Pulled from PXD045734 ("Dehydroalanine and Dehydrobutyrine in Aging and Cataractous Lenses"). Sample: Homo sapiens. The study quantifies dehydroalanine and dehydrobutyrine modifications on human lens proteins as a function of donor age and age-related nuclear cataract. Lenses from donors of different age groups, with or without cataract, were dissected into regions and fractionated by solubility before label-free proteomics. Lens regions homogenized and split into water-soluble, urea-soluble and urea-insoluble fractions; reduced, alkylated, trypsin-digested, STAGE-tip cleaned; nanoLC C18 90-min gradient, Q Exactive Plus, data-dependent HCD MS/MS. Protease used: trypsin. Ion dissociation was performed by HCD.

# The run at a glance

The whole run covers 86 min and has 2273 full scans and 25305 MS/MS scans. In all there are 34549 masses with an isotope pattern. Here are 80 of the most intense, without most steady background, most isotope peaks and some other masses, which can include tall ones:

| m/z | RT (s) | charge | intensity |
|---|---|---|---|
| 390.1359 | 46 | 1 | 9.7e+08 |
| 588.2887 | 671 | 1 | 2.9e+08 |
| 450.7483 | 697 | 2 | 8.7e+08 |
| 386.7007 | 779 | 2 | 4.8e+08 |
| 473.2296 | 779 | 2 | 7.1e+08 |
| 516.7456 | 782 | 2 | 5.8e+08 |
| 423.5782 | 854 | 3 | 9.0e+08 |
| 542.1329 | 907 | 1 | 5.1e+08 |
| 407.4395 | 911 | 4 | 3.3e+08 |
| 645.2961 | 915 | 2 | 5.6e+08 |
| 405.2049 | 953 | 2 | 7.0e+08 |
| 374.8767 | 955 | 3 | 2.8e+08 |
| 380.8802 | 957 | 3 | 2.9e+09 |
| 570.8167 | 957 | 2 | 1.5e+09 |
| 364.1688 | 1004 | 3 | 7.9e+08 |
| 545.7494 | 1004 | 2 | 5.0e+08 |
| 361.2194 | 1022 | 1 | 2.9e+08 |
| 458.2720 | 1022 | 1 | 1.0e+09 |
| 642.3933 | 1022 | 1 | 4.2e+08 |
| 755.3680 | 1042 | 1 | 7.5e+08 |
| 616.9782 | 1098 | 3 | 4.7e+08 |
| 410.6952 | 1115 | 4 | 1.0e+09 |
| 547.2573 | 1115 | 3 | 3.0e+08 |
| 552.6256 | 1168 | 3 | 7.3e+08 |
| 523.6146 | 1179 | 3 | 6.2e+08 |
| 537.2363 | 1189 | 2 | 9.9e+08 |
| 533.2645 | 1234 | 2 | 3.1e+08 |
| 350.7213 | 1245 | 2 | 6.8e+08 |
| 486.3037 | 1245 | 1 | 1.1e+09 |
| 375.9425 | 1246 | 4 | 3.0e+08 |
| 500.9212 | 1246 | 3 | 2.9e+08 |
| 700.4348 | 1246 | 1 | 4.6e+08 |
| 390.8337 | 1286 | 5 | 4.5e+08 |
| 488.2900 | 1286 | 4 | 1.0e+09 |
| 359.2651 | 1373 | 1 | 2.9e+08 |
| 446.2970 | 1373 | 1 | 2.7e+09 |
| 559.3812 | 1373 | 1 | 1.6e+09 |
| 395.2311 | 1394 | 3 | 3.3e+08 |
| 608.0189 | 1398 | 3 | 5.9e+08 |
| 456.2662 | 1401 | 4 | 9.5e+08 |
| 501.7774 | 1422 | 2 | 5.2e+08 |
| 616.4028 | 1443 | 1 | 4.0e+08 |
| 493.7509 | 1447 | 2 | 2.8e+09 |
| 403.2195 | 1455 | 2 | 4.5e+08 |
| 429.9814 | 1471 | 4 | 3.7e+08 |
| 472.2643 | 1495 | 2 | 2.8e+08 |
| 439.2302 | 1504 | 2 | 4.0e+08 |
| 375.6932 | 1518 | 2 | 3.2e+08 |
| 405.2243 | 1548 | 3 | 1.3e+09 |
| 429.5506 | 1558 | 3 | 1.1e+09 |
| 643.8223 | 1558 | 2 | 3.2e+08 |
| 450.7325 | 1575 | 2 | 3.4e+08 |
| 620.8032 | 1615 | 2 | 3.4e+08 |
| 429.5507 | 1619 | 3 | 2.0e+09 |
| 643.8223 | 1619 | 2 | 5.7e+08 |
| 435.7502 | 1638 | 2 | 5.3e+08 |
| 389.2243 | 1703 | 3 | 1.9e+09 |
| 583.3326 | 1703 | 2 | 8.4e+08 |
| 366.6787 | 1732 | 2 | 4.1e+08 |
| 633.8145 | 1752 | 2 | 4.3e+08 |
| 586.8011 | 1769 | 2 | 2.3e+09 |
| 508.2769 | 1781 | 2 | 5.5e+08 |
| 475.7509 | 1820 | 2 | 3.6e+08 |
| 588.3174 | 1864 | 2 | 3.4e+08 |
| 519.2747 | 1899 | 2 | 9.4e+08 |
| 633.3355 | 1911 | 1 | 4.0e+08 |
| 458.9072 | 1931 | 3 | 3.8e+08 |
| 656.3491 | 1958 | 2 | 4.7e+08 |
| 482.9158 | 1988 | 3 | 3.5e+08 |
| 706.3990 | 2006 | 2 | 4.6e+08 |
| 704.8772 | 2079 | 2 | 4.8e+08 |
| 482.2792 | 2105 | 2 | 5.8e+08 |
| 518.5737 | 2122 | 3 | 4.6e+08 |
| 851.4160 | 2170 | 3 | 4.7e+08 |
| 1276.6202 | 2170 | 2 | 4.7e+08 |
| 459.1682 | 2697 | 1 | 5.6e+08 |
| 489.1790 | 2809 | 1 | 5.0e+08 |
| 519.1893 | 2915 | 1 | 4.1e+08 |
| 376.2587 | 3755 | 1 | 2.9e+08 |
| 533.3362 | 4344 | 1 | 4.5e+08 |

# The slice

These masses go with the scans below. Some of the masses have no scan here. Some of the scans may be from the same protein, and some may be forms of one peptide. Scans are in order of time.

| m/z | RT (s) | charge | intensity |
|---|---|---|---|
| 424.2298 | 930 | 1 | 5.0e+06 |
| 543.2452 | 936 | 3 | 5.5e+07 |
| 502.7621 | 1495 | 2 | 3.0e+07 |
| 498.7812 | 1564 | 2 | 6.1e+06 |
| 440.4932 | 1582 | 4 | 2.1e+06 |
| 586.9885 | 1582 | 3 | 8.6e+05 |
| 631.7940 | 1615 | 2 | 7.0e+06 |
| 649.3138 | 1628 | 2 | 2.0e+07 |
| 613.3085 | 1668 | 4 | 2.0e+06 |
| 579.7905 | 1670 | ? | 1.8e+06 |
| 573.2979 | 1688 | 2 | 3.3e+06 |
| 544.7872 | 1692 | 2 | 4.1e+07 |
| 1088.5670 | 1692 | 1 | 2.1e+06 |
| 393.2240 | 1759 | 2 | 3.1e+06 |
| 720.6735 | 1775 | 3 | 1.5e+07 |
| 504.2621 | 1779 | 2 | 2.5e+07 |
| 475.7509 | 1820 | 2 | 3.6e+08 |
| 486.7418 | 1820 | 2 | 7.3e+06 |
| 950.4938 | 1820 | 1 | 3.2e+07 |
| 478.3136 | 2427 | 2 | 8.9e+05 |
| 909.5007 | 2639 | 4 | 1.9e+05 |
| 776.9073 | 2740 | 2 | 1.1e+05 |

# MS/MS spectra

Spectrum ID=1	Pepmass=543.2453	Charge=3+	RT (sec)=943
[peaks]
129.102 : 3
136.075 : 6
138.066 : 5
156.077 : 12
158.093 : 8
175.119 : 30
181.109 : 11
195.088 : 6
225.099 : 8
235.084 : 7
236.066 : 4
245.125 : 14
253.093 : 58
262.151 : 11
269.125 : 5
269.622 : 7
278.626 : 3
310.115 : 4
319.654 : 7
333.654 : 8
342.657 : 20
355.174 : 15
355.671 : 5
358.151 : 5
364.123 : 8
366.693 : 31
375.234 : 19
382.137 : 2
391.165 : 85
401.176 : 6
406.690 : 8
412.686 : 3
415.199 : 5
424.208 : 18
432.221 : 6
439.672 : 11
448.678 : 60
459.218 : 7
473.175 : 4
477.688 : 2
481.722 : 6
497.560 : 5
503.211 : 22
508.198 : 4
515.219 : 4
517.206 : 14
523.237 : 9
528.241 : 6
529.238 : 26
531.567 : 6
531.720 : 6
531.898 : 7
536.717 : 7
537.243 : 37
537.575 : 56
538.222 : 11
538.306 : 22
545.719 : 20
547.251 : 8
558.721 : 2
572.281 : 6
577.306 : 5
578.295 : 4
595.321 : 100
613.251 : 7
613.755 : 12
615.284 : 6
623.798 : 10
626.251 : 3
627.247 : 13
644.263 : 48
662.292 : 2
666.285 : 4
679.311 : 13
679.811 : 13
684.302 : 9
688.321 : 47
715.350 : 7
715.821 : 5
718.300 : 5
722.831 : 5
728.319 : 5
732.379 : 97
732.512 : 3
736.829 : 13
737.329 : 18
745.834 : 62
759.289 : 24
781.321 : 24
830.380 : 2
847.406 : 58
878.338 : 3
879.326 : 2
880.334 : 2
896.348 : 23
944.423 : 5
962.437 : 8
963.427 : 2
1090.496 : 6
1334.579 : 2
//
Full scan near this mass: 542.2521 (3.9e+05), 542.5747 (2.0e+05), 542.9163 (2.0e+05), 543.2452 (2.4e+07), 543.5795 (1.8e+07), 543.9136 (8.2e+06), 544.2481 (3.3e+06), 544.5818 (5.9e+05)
Sequence: unknown
Seems to contain ions of: HNERQDDHGYISR (3+), giving 175.12: y(1), 262.15: y(2), 375.23: y(3), 595.32: y(5), 732.38: y(6), 847.41: y(7), 962.44: y(8), 1090.50: y(9)

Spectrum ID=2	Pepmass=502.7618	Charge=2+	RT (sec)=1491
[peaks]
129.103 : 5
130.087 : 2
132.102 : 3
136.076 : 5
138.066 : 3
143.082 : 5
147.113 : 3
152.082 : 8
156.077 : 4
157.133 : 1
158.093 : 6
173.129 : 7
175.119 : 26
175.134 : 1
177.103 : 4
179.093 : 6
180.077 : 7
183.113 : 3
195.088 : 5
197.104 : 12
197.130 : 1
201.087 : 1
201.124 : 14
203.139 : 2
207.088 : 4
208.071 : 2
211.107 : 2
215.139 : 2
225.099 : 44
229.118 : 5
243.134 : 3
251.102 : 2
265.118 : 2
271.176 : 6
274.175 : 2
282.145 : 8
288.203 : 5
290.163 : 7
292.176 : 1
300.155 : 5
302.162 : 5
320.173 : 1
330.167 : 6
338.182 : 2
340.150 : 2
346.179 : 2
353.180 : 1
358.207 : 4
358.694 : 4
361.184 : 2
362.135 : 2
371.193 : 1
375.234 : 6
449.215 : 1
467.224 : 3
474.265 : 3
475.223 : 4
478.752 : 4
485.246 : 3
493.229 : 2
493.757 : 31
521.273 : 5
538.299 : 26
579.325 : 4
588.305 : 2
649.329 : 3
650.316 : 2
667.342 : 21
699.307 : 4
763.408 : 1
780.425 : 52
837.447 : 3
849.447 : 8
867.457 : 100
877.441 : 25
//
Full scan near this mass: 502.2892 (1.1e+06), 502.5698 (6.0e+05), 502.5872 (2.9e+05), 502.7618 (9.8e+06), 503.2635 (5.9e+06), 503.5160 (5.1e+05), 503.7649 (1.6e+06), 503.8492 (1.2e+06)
Sequence: HSLEYSLR
Assignment confidence: 99%
Annotation: 867.46: y(7), 780.43: y(6), 225.10: b(2), 493.76: precursor-H2O^2+, 538.30: y(4), 175.12: y(1), 667.34: y(5), 201.12: internal-SL, 197.10: a(2), 849.45: y(7)-H2O, 173.13: internal-SL-CO, 158.09: y(1)-NH3, 271.18: y(2)-NH3, 330.17: internal-SLE, 375.23: y(3), 288.20: y(2), 521.27: y(4)-NH3, 136.08: Imm-Y, 358.21: y(3)-NH3, 207.09: b(2)-H2O, 699.31: b(6)-H2O, 467.22: b(4), 183.11: internal-SL-H2O, 243.13: internal-LE, 649.33: y(5)-H2O, 493.23: internal-SLEY, 650.32: y(5)-NH3, 251.10: internal-YS, 215.14: internal-LE-CO, 338.18: b(3), 320.17: b(3)-H2O, 449.22: b(4)-H2O

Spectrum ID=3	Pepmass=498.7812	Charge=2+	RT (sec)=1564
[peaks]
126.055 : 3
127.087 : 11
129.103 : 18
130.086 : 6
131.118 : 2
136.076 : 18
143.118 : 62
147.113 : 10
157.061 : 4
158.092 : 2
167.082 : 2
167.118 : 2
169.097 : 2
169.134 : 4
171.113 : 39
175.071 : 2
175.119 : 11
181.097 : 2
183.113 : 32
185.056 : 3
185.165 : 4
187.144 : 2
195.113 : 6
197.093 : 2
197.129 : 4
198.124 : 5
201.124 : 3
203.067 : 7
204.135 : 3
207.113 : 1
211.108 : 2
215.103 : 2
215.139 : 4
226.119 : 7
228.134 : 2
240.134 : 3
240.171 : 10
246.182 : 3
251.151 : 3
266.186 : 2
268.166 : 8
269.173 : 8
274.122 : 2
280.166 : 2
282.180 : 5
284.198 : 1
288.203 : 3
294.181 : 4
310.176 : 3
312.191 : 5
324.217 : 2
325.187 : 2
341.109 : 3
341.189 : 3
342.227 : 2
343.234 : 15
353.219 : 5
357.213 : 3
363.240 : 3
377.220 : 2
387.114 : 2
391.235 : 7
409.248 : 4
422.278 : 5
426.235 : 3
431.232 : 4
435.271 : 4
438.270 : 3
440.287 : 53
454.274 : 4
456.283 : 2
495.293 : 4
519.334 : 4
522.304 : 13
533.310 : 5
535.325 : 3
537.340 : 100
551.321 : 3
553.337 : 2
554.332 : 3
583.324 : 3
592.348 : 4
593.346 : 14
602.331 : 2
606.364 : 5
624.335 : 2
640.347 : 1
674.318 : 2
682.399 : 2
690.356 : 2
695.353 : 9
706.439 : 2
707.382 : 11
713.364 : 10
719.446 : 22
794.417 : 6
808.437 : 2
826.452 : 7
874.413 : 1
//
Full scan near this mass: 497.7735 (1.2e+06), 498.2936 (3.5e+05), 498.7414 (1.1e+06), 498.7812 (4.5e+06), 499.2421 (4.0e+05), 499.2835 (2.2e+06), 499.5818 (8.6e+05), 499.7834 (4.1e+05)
Sequence: AVLC[+57.0215]P[+15.9949]PPVK
Assignment confidence: 60%
Other candidates: AVLC[+57.0215]PP[+15.9949]PVK (confidence 15%)
Annotation (best match): 143.12: a(2), 440.29: y(4), 171.11: b(2), 129.10: y(1)-H2O, 343.23: y(3), 713.36: y(6), 147.11: y(1), 826.45: y(7), 130.09: y(1)-NH3, 422.28: y(4)-H2O, 294.18: internal-PPV, 246.18: y(2), 553.34: y(5), 266.19: b(3)-H2O, 284.20: b(3)

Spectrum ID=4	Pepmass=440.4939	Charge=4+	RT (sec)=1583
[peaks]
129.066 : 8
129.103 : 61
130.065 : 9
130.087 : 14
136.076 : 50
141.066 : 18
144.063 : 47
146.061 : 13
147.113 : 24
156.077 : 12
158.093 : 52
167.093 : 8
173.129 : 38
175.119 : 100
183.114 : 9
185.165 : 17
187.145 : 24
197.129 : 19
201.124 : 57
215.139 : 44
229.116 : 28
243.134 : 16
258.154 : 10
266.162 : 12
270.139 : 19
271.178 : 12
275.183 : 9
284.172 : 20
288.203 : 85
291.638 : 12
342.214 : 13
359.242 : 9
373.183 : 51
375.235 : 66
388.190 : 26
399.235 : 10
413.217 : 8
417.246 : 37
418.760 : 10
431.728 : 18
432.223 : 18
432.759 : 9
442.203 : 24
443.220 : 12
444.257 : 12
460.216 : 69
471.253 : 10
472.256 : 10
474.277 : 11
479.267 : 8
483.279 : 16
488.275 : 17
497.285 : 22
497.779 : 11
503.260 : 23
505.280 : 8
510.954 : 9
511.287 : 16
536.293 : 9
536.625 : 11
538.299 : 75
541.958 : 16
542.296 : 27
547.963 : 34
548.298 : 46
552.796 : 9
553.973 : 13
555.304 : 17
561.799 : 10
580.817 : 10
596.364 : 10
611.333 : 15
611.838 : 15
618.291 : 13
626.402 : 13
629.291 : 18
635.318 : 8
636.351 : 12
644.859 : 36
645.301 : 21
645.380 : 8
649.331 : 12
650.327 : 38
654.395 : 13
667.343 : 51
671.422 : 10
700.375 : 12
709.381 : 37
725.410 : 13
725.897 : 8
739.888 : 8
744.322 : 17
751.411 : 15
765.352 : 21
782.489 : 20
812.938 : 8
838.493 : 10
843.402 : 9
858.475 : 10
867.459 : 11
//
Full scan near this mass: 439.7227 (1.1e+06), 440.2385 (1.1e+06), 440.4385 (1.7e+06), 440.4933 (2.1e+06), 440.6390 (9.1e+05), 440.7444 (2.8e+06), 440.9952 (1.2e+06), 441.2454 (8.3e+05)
Against scan 2, the neutral mass is about 754.44 Da heavier. The peaks in common include that scan's y(1), y(2), y(3), y(4), y(5) and y(7).
Sequence: VELEKRHSLEYSLR
Assignment confidence: 99%
Annotation: 175.12: y(1), 288.20: y(2), 538.30: y(4), 375.24: y(3), 201.12: a(2), 158.09: y(1)-NH3, 667.34: y(5), 136.08: Imm-Y, 709.38: y(11)^2+, 644.86: y(10)^2+, 229.12: b(2), 511.29: y(12)^3+ 13C, 611.84: b(10)^2+ 13C, 611.33: b(10)^2+, 649.33: y(5)-H2O, 700.38: y(11)-H2O^2+, 271.18: y(2)-NH3, 636.35: y(10)-NH3^2+, 867.46: y(7), 580.82: y(9)^2+, 510.95: y(12)^3+

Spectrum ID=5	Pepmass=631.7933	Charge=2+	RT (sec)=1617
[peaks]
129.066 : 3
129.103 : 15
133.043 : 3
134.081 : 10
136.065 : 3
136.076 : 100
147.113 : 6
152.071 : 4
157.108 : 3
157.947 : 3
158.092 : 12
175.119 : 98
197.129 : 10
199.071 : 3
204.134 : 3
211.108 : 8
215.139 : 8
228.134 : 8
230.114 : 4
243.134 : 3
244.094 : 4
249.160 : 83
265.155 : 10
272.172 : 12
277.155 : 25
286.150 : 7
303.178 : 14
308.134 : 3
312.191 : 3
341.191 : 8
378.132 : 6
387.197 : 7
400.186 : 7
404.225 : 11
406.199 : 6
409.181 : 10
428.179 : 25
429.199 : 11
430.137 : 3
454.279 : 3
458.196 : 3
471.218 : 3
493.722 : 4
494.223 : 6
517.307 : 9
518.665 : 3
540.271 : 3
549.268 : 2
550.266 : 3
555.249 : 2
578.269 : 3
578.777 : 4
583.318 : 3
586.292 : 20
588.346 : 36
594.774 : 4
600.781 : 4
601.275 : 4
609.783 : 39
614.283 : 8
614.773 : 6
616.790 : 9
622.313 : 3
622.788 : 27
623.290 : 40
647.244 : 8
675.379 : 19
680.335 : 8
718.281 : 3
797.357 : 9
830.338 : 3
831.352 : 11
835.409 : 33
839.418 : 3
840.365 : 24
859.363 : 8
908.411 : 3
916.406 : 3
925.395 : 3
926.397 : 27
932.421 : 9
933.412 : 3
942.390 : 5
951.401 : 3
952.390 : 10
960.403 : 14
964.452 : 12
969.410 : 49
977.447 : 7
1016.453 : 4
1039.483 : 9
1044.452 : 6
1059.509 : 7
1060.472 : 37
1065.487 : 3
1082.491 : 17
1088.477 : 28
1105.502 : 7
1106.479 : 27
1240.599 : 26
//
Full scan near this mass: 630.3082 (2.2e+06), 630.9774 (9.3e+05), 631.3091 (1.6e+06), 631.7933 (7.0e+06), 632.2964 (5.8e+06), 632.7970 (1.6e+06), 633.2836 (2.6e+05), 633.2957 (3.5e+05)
Sequence: YLEC[+57.0215]SALTQR with a sodium ion in place of a proton (+21.982 Da) (unlocalised)
Assignment confidence: 90%
Annotation: 136.08: Imm-Y, 175.12: y(1), 249.16: a(2), 969.41: y(8)-NH3, 623.29: precursor-H2O^2+ 13C, 1060.47: a(9), 588.35: y(5), 835.41: y(7), 1088.48: b(9), 622.79: precursor-H2O^2+, 277.16: b(2), 428.18: b(3), 675.38: y(6), 1082.49: y(9)-NH3, 303.18: y(2), 960.40: b(8), 158.09: y(1)-NH3, 404.23: y(3), 197.13: internal-LT-H2O, 517.31: y(4), 932.42: a(8), 859.36: b(7), 215.14: internal-LT, 286.15: y(2)-NH3, 400.19: a(3), 387.20: y(3)-NH3, 230.11: internal-TQ, 493.72: y(8)^2+, 550.27: y(9)^2+, 157.11: y(1)-H2O, 133.04: Imm-C(cam)

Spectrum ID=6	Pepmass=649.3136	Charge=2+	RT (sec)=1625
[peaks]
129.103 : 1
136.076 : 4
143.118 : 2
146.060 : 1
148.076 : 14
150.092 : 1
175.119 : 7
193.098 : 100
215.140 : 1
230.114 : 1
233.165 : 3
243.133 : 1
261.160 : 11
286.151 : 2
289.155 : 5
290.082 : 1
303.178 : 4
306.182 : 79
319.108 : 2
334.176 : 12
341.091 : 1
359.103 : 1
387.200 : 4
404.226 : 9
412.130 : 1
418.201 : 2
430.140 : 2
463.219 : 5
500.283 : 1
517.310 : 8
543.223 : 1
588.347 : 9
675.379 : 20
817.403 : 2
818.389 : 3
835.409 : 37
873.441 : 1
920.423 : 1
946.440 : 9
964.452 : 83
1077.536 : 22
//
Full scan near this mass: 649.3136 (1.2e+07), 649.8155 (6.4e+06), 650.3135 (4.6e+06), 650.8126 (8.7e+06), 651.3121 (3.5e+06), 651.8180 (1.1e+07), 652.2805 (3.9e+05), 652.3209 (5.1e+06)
Against scan 5, this peptide measures about 35.04 Da heavier. Recurring here: scan 5's y(1), y(2), y(3), y(4), y(5), y(6) and y(7). Moved by the same mass: that scan's b(3) to 463.22.
Sequence: [+57.0215]-YLEC[+57.0215]SALTQR
Assignment confidence: 85%
Annotation: 193.10: a(1), 964.45: y(8), 306.18: a(2), 835.41: y(7), 1077.54: y(9), 675.38: y(6), 334.18: b(2), 404.23: y(3), 588.35: y(5), 946.44: y(8)-H2O, 517.31: y(4), 175.12: y(1), 463.22: b(3), 136.08: Imm-Y, 387.20: y(3)-NH3, 303.18: y(2), 818.39: y(7)-NH3, 286.15: y(2)-NH3, 319.11: internal-C[+57.0215]SA, 817.40: y(7)-H2O, 243.13: internal-LE, 215.14: internal-LT, 230.11: internal-TQ, 500.28: y(4)-NH3, 290.08: internal-EC[+57.0215]

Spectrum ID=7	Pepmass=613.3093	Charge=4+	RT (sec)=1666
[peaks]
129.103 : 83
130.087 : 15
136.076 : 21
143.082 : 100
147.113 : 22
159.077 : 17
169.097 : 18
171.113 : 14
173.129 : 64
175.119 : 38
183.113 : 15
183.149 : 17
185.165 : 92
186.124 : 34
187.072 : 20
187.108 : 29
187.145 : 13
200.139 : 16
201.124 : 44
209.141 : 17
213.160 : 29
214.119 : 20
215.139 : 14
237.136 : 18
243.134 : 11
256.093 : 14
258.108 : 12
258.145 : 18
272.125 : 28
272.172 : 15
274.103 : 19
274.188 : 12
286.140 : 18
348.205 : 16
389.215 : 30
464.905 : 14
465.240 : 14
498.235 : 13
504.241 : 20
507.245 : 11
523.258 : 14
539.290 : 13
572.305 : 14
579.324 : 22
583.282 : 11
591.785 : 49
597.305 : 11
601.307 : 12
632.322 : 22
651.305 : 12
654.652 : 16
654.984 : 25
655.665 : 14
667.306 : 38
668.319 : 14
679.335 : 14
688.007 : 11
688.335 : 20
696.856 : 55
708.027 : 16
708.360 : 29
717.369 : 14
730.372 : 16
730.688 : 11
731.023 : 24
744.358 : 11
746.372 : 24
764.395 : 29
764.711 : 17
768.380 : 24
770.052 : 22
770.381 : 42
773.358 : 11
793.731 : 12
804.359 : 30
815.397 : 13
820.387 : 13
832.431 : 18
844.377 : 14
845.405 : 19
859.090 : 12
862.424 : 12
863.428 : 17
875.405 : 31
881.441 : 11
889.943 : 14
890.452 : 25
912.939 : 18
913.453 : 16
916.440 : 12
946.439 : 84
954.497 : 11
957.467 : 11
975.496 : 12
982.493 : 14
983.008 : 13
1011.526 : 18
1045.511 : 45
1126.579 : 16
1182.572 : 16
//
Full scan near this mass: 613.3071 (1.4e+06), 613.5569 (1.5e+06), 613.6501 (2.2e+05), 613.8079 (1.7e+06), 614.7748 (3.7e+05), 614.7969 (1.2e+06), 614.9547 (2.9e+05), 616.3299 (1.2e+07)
Sequence: AAADSAGKN[+0.9840]GLTPLHVAAHYDNQK
Assignment confidence: 98%
Annotation: 143.08: b(2), 946.44: y(8), 129.10: y(1)-H2O, 696.86: y(12)^2+, 591.79: y(10)^2+, 1045.51: y(9), 770.38: y(22)^3+ 13C, 667.31: y(5), 186.12: a(3), 875.41: y(7), 389.22: y(3), 804.36: y(6), 708.36: y(20)^3+ 13C, 890.45: y(16)^2+ 13C, 746.37: y(21)^3+, 147.11: y(1), 770.05: y(22)^3+, 136.08: Imm-Y, 214.12: b(3), 688.34: y(12)-NH3^2+, 504.24: y(4), 274.10: internal-ADS, 286.14: internal-N[+0.9840]GL, 832.43: y(15)^2+, 258.15: y(2)-NH3, 348.21: internal-PLH, 1182.57: y(10), 708.03: y(20)^3+, 130.09: y(1)-NH3, 465.24: y(12)^3+ 13C, 523.26: y(9)^2+, 889.94: y(16)^2+, 844.38: b(10), 982.49: y(18)^2+, 464.91: y(12)^3+, 256.09: internal-ADS-H2O, 258.11: internal-AAD, 793.73: y(23)^3+, 583.28: y(10)-NH3^2+, 881.44: y(16)-NH3^2+, 688.01: b(21)^3+, 957.47: b(11)

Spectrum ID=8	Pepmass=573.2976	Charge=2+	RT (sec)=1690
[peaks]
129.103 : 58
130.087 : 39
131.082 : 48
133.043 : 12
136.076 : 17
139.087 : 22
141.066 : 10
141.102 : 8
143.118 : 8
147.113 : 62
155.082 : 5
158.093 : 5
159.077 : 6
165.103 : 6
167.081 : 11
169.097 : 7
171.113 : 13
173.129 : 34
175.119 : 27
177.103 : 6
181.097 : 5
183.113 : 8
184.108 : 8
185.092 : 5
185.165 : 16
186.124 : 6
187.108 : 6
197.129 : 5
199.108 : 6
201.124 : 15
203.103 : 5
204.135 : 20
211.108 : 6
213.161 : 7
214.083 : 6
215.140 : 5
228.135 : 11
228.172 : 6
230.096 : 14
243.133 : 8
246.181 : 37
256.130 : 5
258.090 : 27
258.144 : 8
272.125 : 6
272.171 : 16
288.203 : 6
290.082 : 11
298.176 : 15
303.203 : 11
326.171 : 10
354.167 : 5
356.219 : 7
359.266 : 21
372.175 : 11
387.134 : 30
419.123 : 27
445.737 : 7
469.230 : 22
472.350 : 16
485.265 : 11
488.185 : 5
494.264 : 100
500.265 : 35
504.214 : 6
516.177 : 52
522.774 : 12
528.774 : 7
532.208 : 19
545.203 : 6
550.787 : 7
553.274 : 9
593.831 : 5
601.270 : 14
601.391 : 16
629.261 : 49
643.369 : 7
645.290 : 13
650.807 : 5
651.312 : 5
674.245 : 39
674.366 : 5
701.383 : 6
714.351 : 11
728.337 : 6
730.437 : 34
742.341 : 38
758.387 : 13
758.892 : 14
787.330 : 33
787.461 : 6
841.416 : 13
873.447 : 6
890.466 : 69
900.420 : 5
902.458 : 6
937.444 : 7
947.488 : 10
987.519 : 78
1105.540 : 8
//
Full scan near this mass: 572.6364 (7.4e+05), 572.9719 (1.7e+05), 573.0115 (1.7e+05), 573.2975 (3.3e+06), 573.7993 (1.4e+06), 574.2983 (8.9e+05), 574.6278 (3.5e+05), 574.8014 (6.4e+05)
Sequence: [+57.0215]-TPC[+57.0215]EEILVK
Assignment confidence: 90%
Annotation: 494.26: y(8)^2+, 987.52: y(8), 890.47: y(7), 147.11: y(1), 129.10: y(1)-H2O, 516.18: internal-PC[+57.0215]EE, 629.26: internal-PC[+57.0215]EEI, 131.08: a(1), 130.09: y(1)-NH3, 674.25: b(5), 742.34: internal-PC[+57.0215]EEIL, 246.18: y(2), 730.44: y(6), 787.33: b(6), 387.13: internal-PC[+57.0215]E, 419.12: internal-C[+57.0215]EE, 359.27: y(3), 532.21: internal-C[+57.0215]EEI, 472.35: y(4), 601.39: y(5), 133.04: Imm-C(cam), 228.14: a(2), 485.27: internal-EEIL, 372.18: internal-EEI, 445.74: y(7)^2+, 356.22: internal-EIL, 545.20: b(4), 228.17: y(2)-H2O, 159.08: b(1), 873.45: y(7)-NH3, 256.13: b(2), 354.17: internal-EEI-H2O, 900.42: b(7)

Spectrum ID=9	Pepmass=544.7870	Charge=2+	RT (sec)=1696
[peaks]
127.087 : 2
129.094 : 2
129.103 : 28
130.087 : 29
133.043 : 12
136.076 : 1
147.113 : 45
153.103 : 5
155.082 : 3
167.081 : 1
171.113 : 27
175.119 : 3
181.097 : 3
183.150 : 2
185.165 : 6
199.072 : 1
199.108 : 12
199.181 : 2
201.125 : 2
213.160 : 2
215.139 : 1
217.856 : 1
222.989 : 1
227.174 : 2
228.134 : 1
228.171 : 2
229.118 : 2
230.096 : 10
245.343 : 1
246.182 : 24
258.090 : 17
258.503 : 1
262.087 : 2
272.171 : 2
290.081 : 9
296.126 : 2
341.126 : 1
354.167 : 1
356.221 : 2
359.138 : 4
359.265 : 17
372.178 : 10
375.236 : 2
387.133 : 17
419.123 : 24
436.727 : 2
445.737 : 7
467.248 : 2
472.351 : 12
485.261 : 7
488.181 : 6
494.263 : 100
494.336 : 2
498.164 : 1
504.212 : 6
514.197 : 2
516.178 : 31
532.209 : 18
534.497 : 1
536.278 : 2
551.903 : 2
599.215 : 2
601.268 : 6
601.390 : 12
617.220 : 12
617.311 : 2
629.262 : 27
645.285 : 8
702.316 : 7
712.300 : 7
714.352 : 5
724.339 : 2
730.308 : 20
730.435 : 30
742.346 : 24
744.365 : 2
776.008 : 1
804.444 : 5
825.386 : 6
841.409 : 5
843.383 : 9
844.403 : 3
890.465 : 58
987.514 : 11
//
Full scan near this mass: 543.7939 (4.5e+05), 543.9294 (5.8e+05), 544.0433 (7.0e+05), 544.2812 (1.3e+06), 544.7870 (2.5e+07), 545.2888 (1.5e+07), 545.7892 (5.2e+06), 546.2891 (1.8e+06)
Against scan 8, the neutral mass is about 57.02 Da lighter. The peaks in common include that scan's y(3), y(4), y(5), y(6), y(7), y(7)^2+, y(8) and y(8)^2+. Moved by the same mass: that scan's b(2) to 199.11, b(4) to 488.18, b(5) to 617.22, b(6) to 730.31.
Sequence: TPC[+57.0215]EEILVK
Assignment confidence: 99%
Annotation: 494.26: y(8)^2+, 890.47: y(7), 147.11: y(1), 516.18: internal-PC[+57.0215]EE, 730.44: y(6), 130.09: y(1)-NH3, 129.10: y(1)-H2O, 171.11: a(2), 629.26: internal-PC[+57.0215]EEI, 742.35: internal-PC[+57.0215]EEIL, 419.12: internal-C[+57.0215]EE, 246.18: y(2), 730.31: b(6), 532.21: internal-C[+57.0215]EEI, 359.27: y(3), 387.13: internal-PC[+57.0215]E, 258.09: internal-PC[+57.0215], 199.11: b(2), 601.39: y(5), 472.35: y(4), 133.04: Imm-C(cam), 617.22: b(5), 987.51: y(8), 372.18: internal-EEI, 230.10: internal-PC[+57.0215]-CO, 290.08: internal-C[+57.0215]E, 445.74: y(7)^2+, 485.26: y(8)-H2O^2+, 712.30: b(6)-H2O, 702.32: a(6), 488.18: b(4), 825.39: b(7)-H2O, 185.17: internal-LV-CO, 359.14: b(3), 181.10: b(2)-H2O, 228.17: y(2)-H2O, 227.17: internal-IL, 199.18: internal-IL-CO, 536.28: precursor-NH3^2+, 599.22: b(5)-H2O, 262.09: internal-C[+57.0215]E-CO, 356.22: internal-EIL, 436.73: y(7)-H2O^2+, 213.16: internal-LV, 354.17: internal-EEI-H2O, 341.13: b(3)-H2O

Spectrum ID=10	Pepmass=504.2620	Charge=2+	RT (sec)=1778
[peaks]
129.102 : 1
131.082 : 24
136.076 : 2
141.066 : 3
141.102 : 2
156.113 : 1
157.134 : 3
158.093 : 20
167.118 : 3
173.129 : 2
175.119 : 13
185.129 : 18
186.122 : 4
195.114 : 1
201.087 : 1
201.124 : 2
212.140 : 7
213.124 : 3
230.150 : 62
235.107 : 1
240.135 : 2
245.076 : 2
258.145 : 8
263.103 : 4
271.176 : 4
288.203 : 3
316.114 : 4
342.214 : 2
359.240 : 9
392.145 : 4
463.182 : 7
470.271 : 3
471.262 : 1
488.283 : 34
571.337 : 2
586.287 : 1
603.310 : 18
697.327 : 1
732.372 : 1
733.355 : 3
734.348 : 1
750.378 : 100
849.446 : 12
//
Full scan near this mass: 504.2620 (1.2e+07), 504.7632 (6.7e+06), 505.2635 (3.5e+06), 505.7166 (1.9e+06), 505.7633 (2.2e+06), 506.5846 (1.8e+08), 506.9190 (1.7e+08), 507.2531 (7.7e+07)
Sequence: [+57.0215]-TVFDEAIR
Assignment confidence: 85%
Annotation: 750.38: y(6), 230.15: a(2), 488.28: y(4), 131.08: a(1), 158.09: y(1)-NH3, 603.31: y(5), 185.13: internal-AI, 175.12: y(1), 849.45: y(7), 359.24: y(3), 258.15: b(2), 463.18: internal-FDEA, 263.10: internal-FD, 392.15: internal-FDE, 271.18: y(2)-NH3, 316.11: internal-DEA, 157.13: internal-AI-CO, 288.20: y(2), 470.27: y(4)-H2O, 733.36: y(6)-NH3, 342.21: y(3)-NH3, 240.14: b(2)-H2O, 245.08: internal-DE, 201.09: internal-EA, 235.11: internal-FD-CO, 586.29: y(5)-NH3, 732.37: y(6)-H2O

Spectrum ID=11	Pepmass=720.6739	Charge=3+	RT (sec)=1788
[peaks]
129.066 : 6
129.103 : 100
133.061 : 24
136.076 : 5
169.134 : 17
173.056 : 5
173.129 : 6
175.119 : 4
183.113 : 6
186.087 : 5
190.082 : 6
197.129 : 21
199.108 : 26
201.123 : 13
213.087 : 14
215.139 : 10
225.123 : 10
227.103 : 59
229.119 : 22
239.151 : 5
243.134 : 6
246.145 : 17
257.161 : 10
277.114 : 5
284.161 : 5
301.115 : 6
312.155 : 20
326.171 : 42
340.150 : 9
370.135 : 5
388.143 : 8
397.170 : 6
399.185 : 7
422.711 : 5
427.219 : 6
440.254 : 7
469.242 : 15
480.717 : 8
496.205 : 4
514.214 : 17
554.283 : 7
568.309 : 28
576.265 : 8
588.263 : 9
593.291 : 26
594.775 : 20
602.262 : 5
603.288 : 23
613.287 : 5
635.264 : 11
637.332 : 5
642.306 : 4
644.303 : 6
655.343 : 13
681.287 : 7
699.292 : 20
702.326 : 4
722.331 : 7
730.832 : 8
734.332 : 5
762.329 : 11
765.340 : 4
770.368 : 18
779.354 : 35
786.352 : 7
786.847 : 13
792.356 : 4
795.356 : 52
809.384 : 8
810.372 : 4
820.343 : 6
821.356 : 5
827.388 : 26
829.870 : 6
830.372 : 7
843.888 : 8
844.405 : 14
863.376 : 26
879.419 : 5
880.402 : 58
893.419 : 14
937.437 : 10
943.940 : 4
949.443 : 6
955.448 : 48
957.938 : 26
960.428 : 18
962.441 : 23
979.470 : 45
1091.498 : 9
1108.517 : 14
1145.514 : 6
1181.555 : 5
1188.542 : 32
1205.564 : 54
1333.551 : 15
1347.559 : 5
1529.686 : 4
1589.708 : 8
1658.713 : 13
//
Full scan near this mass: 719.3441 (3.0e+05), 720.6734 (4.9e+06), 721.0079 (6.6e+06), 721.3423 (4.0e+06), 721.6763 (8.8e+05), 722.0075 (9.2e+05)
Sequence: [+57.0215]-EYLFQAKDEAEMSSWLR
Assignment confidence: 30%
Annotation: 979.47: y(8), 962.44: y(8)-NH3, 469.24: b(7)^2+, 1108.52: y(9), 1091.50: y(9)-NH3, 809.38: b(6), 136.08: Imm-Y, 1181.56: b(9), 792.36: b(6)-NH3, 175.12: y(1)

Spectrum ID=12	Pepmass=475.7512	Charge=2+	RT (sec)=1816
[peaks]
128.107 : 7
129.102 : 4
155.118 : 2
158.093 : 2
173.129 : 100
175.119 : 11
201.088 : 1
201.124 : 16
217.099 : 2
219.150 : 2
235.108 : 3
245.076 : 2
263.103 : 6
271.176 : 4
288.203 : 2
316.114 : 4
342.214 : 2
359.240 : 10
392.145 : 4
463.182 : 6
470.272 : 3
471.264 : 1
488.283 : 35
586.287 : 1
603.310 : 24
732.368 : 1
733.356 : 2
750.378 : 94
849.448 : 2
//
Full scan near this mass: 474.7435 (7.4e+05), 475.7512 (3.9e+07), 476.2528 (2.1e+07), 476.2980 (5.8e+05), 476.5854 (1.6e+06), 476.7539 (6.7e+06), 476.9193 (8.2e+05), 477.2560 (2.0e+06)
Relative to scan 10, the neutral mass is about 57.02 Da lighter. The peaks in common include that scan's y(1), y(2), y(3), y(4), y(5), y(6) and y(7). Shifted by that mass: scan 10's b(2) to 201.12.
Sequence: TVFDEAIR
Assignment confidence: 99%
Annotation: 173.13: a(2), 750.38: y(6), 488.28: y(4), 603.31: y(5), 201.12: b(2), 175.12: y(1), 359.24: y(3), 463.18: internal-FDEA, 263.10: internal-FD, 392.15: internal-FDE, 271.18: y(2)-NH3, 316.11: internal-DEA, 470.27: y(4)-H2O, 235.11: internal-FD-CO, 849.45: y(7), 733.36: y(6)-NH3, 342.21: y(3)-NH3, 245.08: internal-DE, 158.09: y(1)-NH3, 288.20: y(2), 201.09: internal-EA, 586.29: y(5)-NH3, 732.37: y(6)-H2O

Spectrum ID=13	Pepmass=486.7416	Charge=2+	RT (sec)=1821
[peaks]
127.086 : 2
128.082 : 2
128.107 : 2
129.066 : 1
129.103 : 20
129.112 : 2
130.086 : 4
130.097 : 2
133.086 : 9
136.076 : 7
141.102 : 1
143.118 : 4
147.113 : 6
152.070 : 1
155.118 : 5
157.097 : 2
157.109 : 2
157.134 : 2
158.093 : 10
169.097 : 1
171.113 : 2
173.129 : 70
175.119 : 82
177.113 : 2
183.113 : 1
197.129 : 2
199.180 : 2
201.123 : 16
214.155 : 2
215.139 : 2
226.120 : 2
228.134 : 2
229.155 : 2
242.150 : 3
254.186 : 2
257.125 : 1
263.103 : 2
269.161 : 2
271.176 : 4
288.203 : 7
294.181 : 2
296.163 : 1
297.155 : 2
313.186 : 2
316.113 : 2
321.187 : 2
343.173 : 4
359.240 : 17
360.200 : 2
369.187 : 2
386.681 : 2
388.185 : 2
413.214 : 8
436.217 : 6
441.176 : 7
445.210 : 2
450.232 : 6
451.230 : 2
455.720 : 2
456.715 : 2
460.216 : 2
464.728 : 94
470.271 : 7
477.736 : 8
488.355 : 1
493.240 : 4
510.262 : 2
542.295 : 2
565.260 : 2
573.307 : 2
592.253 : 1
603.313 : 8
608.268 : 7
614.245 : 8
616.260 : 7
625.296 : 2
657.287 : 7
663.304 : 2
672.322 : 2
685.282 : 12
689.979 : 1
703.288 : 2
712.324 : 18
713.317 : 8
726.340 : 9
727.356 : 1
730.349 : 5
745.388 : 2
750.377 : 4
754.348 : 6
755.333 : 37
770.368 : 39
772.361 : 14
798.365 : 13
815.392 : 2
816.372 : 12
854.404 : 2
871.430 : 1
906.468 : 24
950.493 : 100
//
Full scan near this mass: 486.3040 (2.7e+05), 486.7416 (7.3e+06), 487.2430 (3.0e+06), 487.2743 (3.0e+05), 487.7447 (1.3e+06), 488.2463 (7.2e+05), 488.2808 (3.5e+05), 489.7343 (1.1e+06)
Against scan 12, the neutral mass is about 21.98 Da heavier. Recurring here: scan 12's b(2), y(1), y(2) and y(3). Moved by the same mass: scan 12's y(4) to 510.26, y(5) to 625.30, y(6) to 772.36, y(7) to 871.43.
Sequence: TVFDEAIR plus a sodium ion in place of a proton (+21.982 Da), site not determined
Assignment confidence: 90%
Annotation: 175.12: y(1), 173.13: a(2), 770.37: a(7), 755.33: y(6)-NH3, 359.24: y(3), 201.12: b(2), 772.36: y(6), 798.37: b(7), 685.28: b(6), 158.09: y(1)-NH3, 614.25: b(5), 477.74: precursor-H2O^2+, 657.29: a(6), 288.20: y(2), 608.27: y(5)-NH3, 754.35: y(6)-H2O, 436.22: y(7)^2+, 493.24: y(4)-NH3, 271.18: y(2)-NH3, 157.11: y(1)-H2O, 625.30: y(5), 386.68: y(6)^2+, 854.40: y(7)-NH3, 510.26: y(4), 445.21: b(4)-H2O, 871.43: y(7), 183.11: b(2)-H2O

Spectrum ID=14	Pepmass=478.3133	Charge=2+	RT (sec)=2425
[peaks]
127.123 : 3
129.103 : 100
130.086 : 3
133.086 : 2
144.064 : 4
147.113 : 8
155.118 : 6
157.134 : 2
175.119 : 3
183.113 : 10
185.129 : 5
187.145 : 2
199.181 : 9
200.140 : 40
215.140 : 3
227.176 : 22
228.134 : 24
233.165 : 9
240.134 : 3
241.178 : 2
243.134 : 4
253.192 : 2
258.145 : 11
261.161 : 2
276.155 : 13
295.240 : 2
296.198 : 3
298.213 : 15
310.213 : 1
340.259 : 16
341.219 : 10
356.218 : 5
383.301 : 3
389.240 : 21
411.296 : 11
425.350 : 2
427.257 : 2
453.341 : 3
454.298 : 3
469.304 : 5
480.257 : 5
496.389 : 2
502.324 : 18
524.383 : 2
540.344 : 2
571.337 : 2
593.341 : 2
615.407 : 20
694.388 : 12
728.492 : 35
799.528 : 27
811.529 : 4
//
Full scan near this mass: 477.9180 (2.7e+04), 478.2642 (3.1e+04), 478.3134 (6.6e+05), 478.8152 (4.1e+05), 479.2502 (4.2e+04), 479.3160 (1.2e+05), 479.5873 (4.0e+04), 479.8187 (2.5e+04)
Sequence: [+57.0215]-VALLLLEK
Assignment confidence: 85%
Annotation: 129.10: a(1), 200.14: a(2), 728.49: y(6), 799.53: y(7), 228.13: b(2), 227.18: internal-LL, 389.24: y(3), 615.41: y(5), 502.32: y(4), 340.26: internal-LLL, 298.21: internal-ALL, 276.16: y(2), 411.30: internal-ALLL, 258.15: y(2)-H2O, 341.22: b(3), 199.18: internal-LL-CO, 147.11: y(1), 185.13: internal-AL, 469.30: precursor-H2O^2+, 356.22: internal-LLE, 243.13: internal-LE, 130.09: y(1)-NH3, 454.30: b(4), 215.14: internal-LE-CO, 453.34: internal-LLLL, 157.13: internal-AL-CO

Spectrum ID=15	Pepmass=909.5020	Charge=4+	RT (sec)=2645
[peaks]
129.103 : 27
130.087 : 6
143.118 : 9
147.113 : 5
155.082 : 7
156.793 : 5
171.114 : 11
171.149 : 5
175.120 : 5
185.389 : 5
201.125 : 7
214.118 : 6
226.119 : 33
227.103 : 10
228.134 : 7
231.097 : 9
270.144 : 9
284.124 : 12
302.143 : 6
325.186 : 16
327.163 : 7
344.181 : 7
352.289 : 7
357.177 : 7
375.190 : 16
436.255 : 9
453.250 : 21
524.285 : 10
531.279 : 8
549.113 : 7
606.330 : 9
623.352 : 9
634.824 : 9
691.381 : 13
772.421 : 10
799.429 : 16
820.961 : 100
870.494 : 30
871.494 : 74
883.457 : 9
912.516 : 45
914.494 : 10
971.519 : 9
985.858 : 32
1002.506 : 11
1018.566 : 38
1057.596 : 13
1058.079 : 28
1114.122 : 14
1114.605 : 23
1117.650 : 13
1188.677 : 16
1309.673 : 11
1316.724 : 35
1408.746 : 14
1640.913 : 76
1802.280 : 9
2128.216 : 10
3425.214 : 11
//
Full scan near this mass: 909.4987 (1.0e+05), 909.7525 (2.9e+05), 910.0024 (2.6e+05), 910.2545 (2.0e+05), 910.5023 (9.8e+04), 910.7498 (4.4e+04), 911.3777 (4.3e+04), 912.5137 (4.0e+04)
Sequence: IKQDSNLIGPEGGVLSSTVVPQVQAVFPEGALTKR
Assignment confidence: 90%
Annotation: 820.96: y(15)^2+, 1640.91: y(15), 871.49: y(8), 912.52: b(8), 1018.57: y(9), 1316.72: y(12), 226.12: internal-PQ, 870.49: y(16)^2+, 799.43: b(7), 375.19: internal-SSTV, 1188.68: y(11), 325.19: internal-VPQ, 1114.12: y(21)^2+, 1408.75: b(14), 1057.60: y(20)^2+, 1117.65: y(10), 284.12: internal-GPE, 1309.67: b(13), 171.11: internal-IG, 524.29: internal-PQVQA, 772.42: y(14)^2+, 227.10: internal-PE, 436.26: y(8)^2+, 143.12: internal-IG-CO, 623.35: internal-PQVQAV, 201.13: internal-LS, 155.08: internal-GP, 228.13: internal-NL, 214.12: internal-GGV, 175.12: y(1)

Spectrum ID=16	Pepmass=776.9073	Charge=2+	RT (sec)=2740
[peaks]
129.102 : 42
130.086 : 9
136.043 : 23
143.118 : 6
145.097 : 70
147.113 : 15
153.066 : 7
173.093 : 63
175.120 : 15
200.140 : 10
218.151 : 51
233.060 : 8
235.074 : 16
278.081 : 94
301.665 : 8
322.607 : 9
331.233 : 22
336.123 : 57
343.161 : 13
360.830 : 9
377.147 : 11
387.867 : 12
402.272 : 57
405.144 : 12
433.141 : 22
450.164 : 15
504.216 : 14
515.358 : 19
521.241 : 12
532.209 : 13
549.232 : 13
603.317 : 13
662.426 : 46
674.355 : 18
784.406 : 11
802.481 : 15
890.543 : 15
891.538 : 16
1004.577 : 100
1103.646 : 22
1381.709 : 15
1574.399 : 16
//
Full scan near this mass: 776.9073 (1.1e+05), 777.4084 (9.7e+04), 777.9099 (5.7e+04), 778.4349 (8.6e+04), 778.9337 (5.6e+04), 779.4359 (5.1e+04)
Sequence: TAM[+31.9898]NVNDLFLAIAK
Assignment confidence: 90%
Annotation: 1004.58: y(9), 278.08: internal-M[+31.9898]N, 145.10: a(2), 173.09: b(2), 402.27: y(4), 336.12: b(3), 218.15: y(2), 662.43: y(6), 129.10: y(1)-H2O, 433.14: b(4)-NH3, 331.23: y(3), 1103.65: y(10), 515.36: y(5), 235.07: internal-AM[+31.9898], 891.54: y(8) 13C, 450.16: b(4), 147.11: y(1), 890.54: y(8), 532.21: b(5)-NH3, 549.23: b(5), 343.16: internal-NDL, 521.24: a(5), 377.15: internal-M[+31.9898]NV, 200.14: y(2)-H2O, 130.09: y(1)-NH3

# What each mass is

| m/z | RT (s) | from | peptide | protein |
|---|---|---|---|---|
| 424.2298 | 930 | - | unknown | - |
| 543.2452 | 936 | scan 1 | unknown | - |
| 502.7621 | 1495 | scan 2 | HSLEYSLR | LSAMP |
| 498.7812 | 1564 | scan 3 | AVLC[+57.0215]P[+15.9949]PPVK (uncertain) | RAC1 (or a close relative), if the peptide is right |
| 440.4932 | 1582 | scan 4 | VELEKRHSLEYSLR | LSAMP |
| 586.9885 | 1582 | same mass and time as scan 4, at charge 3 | VELEKRHSLEYSLR | LSAMP |
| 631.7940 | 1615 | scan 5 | YLEC[+57.0215]SALTQR with a sodium ion in place of a proton (+21.982 Da); the site is not settled | RAC1 (or a close relative) |
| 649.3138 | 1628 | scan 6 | [+57.0215]-YLEC[+57.0215]SALTQR | RAC1 (or a close relative) |
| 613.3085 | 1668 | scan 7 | AAADSAGKN[+0.9840]GLTPLHVAAHYDNQK | ANK2 |
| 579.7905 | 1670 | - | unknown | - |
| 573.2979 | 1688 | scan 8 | [+57.0215]-TPC[+57.0215]EEILVK | FLNA |
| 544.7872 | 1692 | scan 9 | TPC[+57.0215]EEILVK | FLNA |
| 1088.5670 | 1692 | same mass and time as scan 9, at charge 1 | TPC[+57.0215]EEILVK | FLNA |
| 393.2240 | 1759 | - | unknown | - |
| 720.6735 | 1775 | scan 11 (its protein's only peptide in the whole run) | [+57.0215]-EYLFQAKDEAEMSSWLR (only a guess) | SPTBN2, if the peptide is right (rests on one peptide) |
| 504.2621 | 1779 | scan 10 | [+57.0215]-TVFDEAIR | RAC1 (or a close relative) |
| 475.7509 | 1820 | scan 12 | TVFDEAIR | RAC1 (or a close relative) |
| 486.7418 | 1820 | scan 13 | TVFDEAIR with a sodium ion in place of a proton (+21.982 Da); the site is not settled | RAC1 (or a close relative) |
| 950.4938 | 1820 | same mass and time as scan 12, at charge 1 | TVFDEAIR | RAC1 (or a close relative) |
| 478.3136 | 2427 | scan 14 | [+57.0215]-VALLLLEK | ANK2 (or a close relative) |
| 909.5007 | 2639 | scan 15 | IKQDSNLIGPEGGVLSSTVVPQVQAVFPEGALTKR | ANK2 |
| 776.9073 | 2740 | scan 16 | TAM[+31.9898]NVNDLFLAIAK | RAB5B |

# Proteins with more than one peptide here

- Scans 2 and 4: 2 peptides of Limbic system-associated membrane protein (LSAMP, Q13449). These scans cover residues 84-97 of its 338 residues.
- Scans 5, 6, 10, 12 and 13: 2 peptides of Ras-related C3 botulinum toxin substrate 1 (RAC1, P63000). These scans cover residues 154-163 and 167-174 of its 192 residues. Each could also come from a close relative. Scan 3 may belong here too.
- Scans 7, 14 and 15: 3 peptides of Ankyrin-2 (ANK2, Q01484). These scans cover residues 587-618 and 1157-1191 of its 3957 residues. 1 of the peptides could also come from a close relative.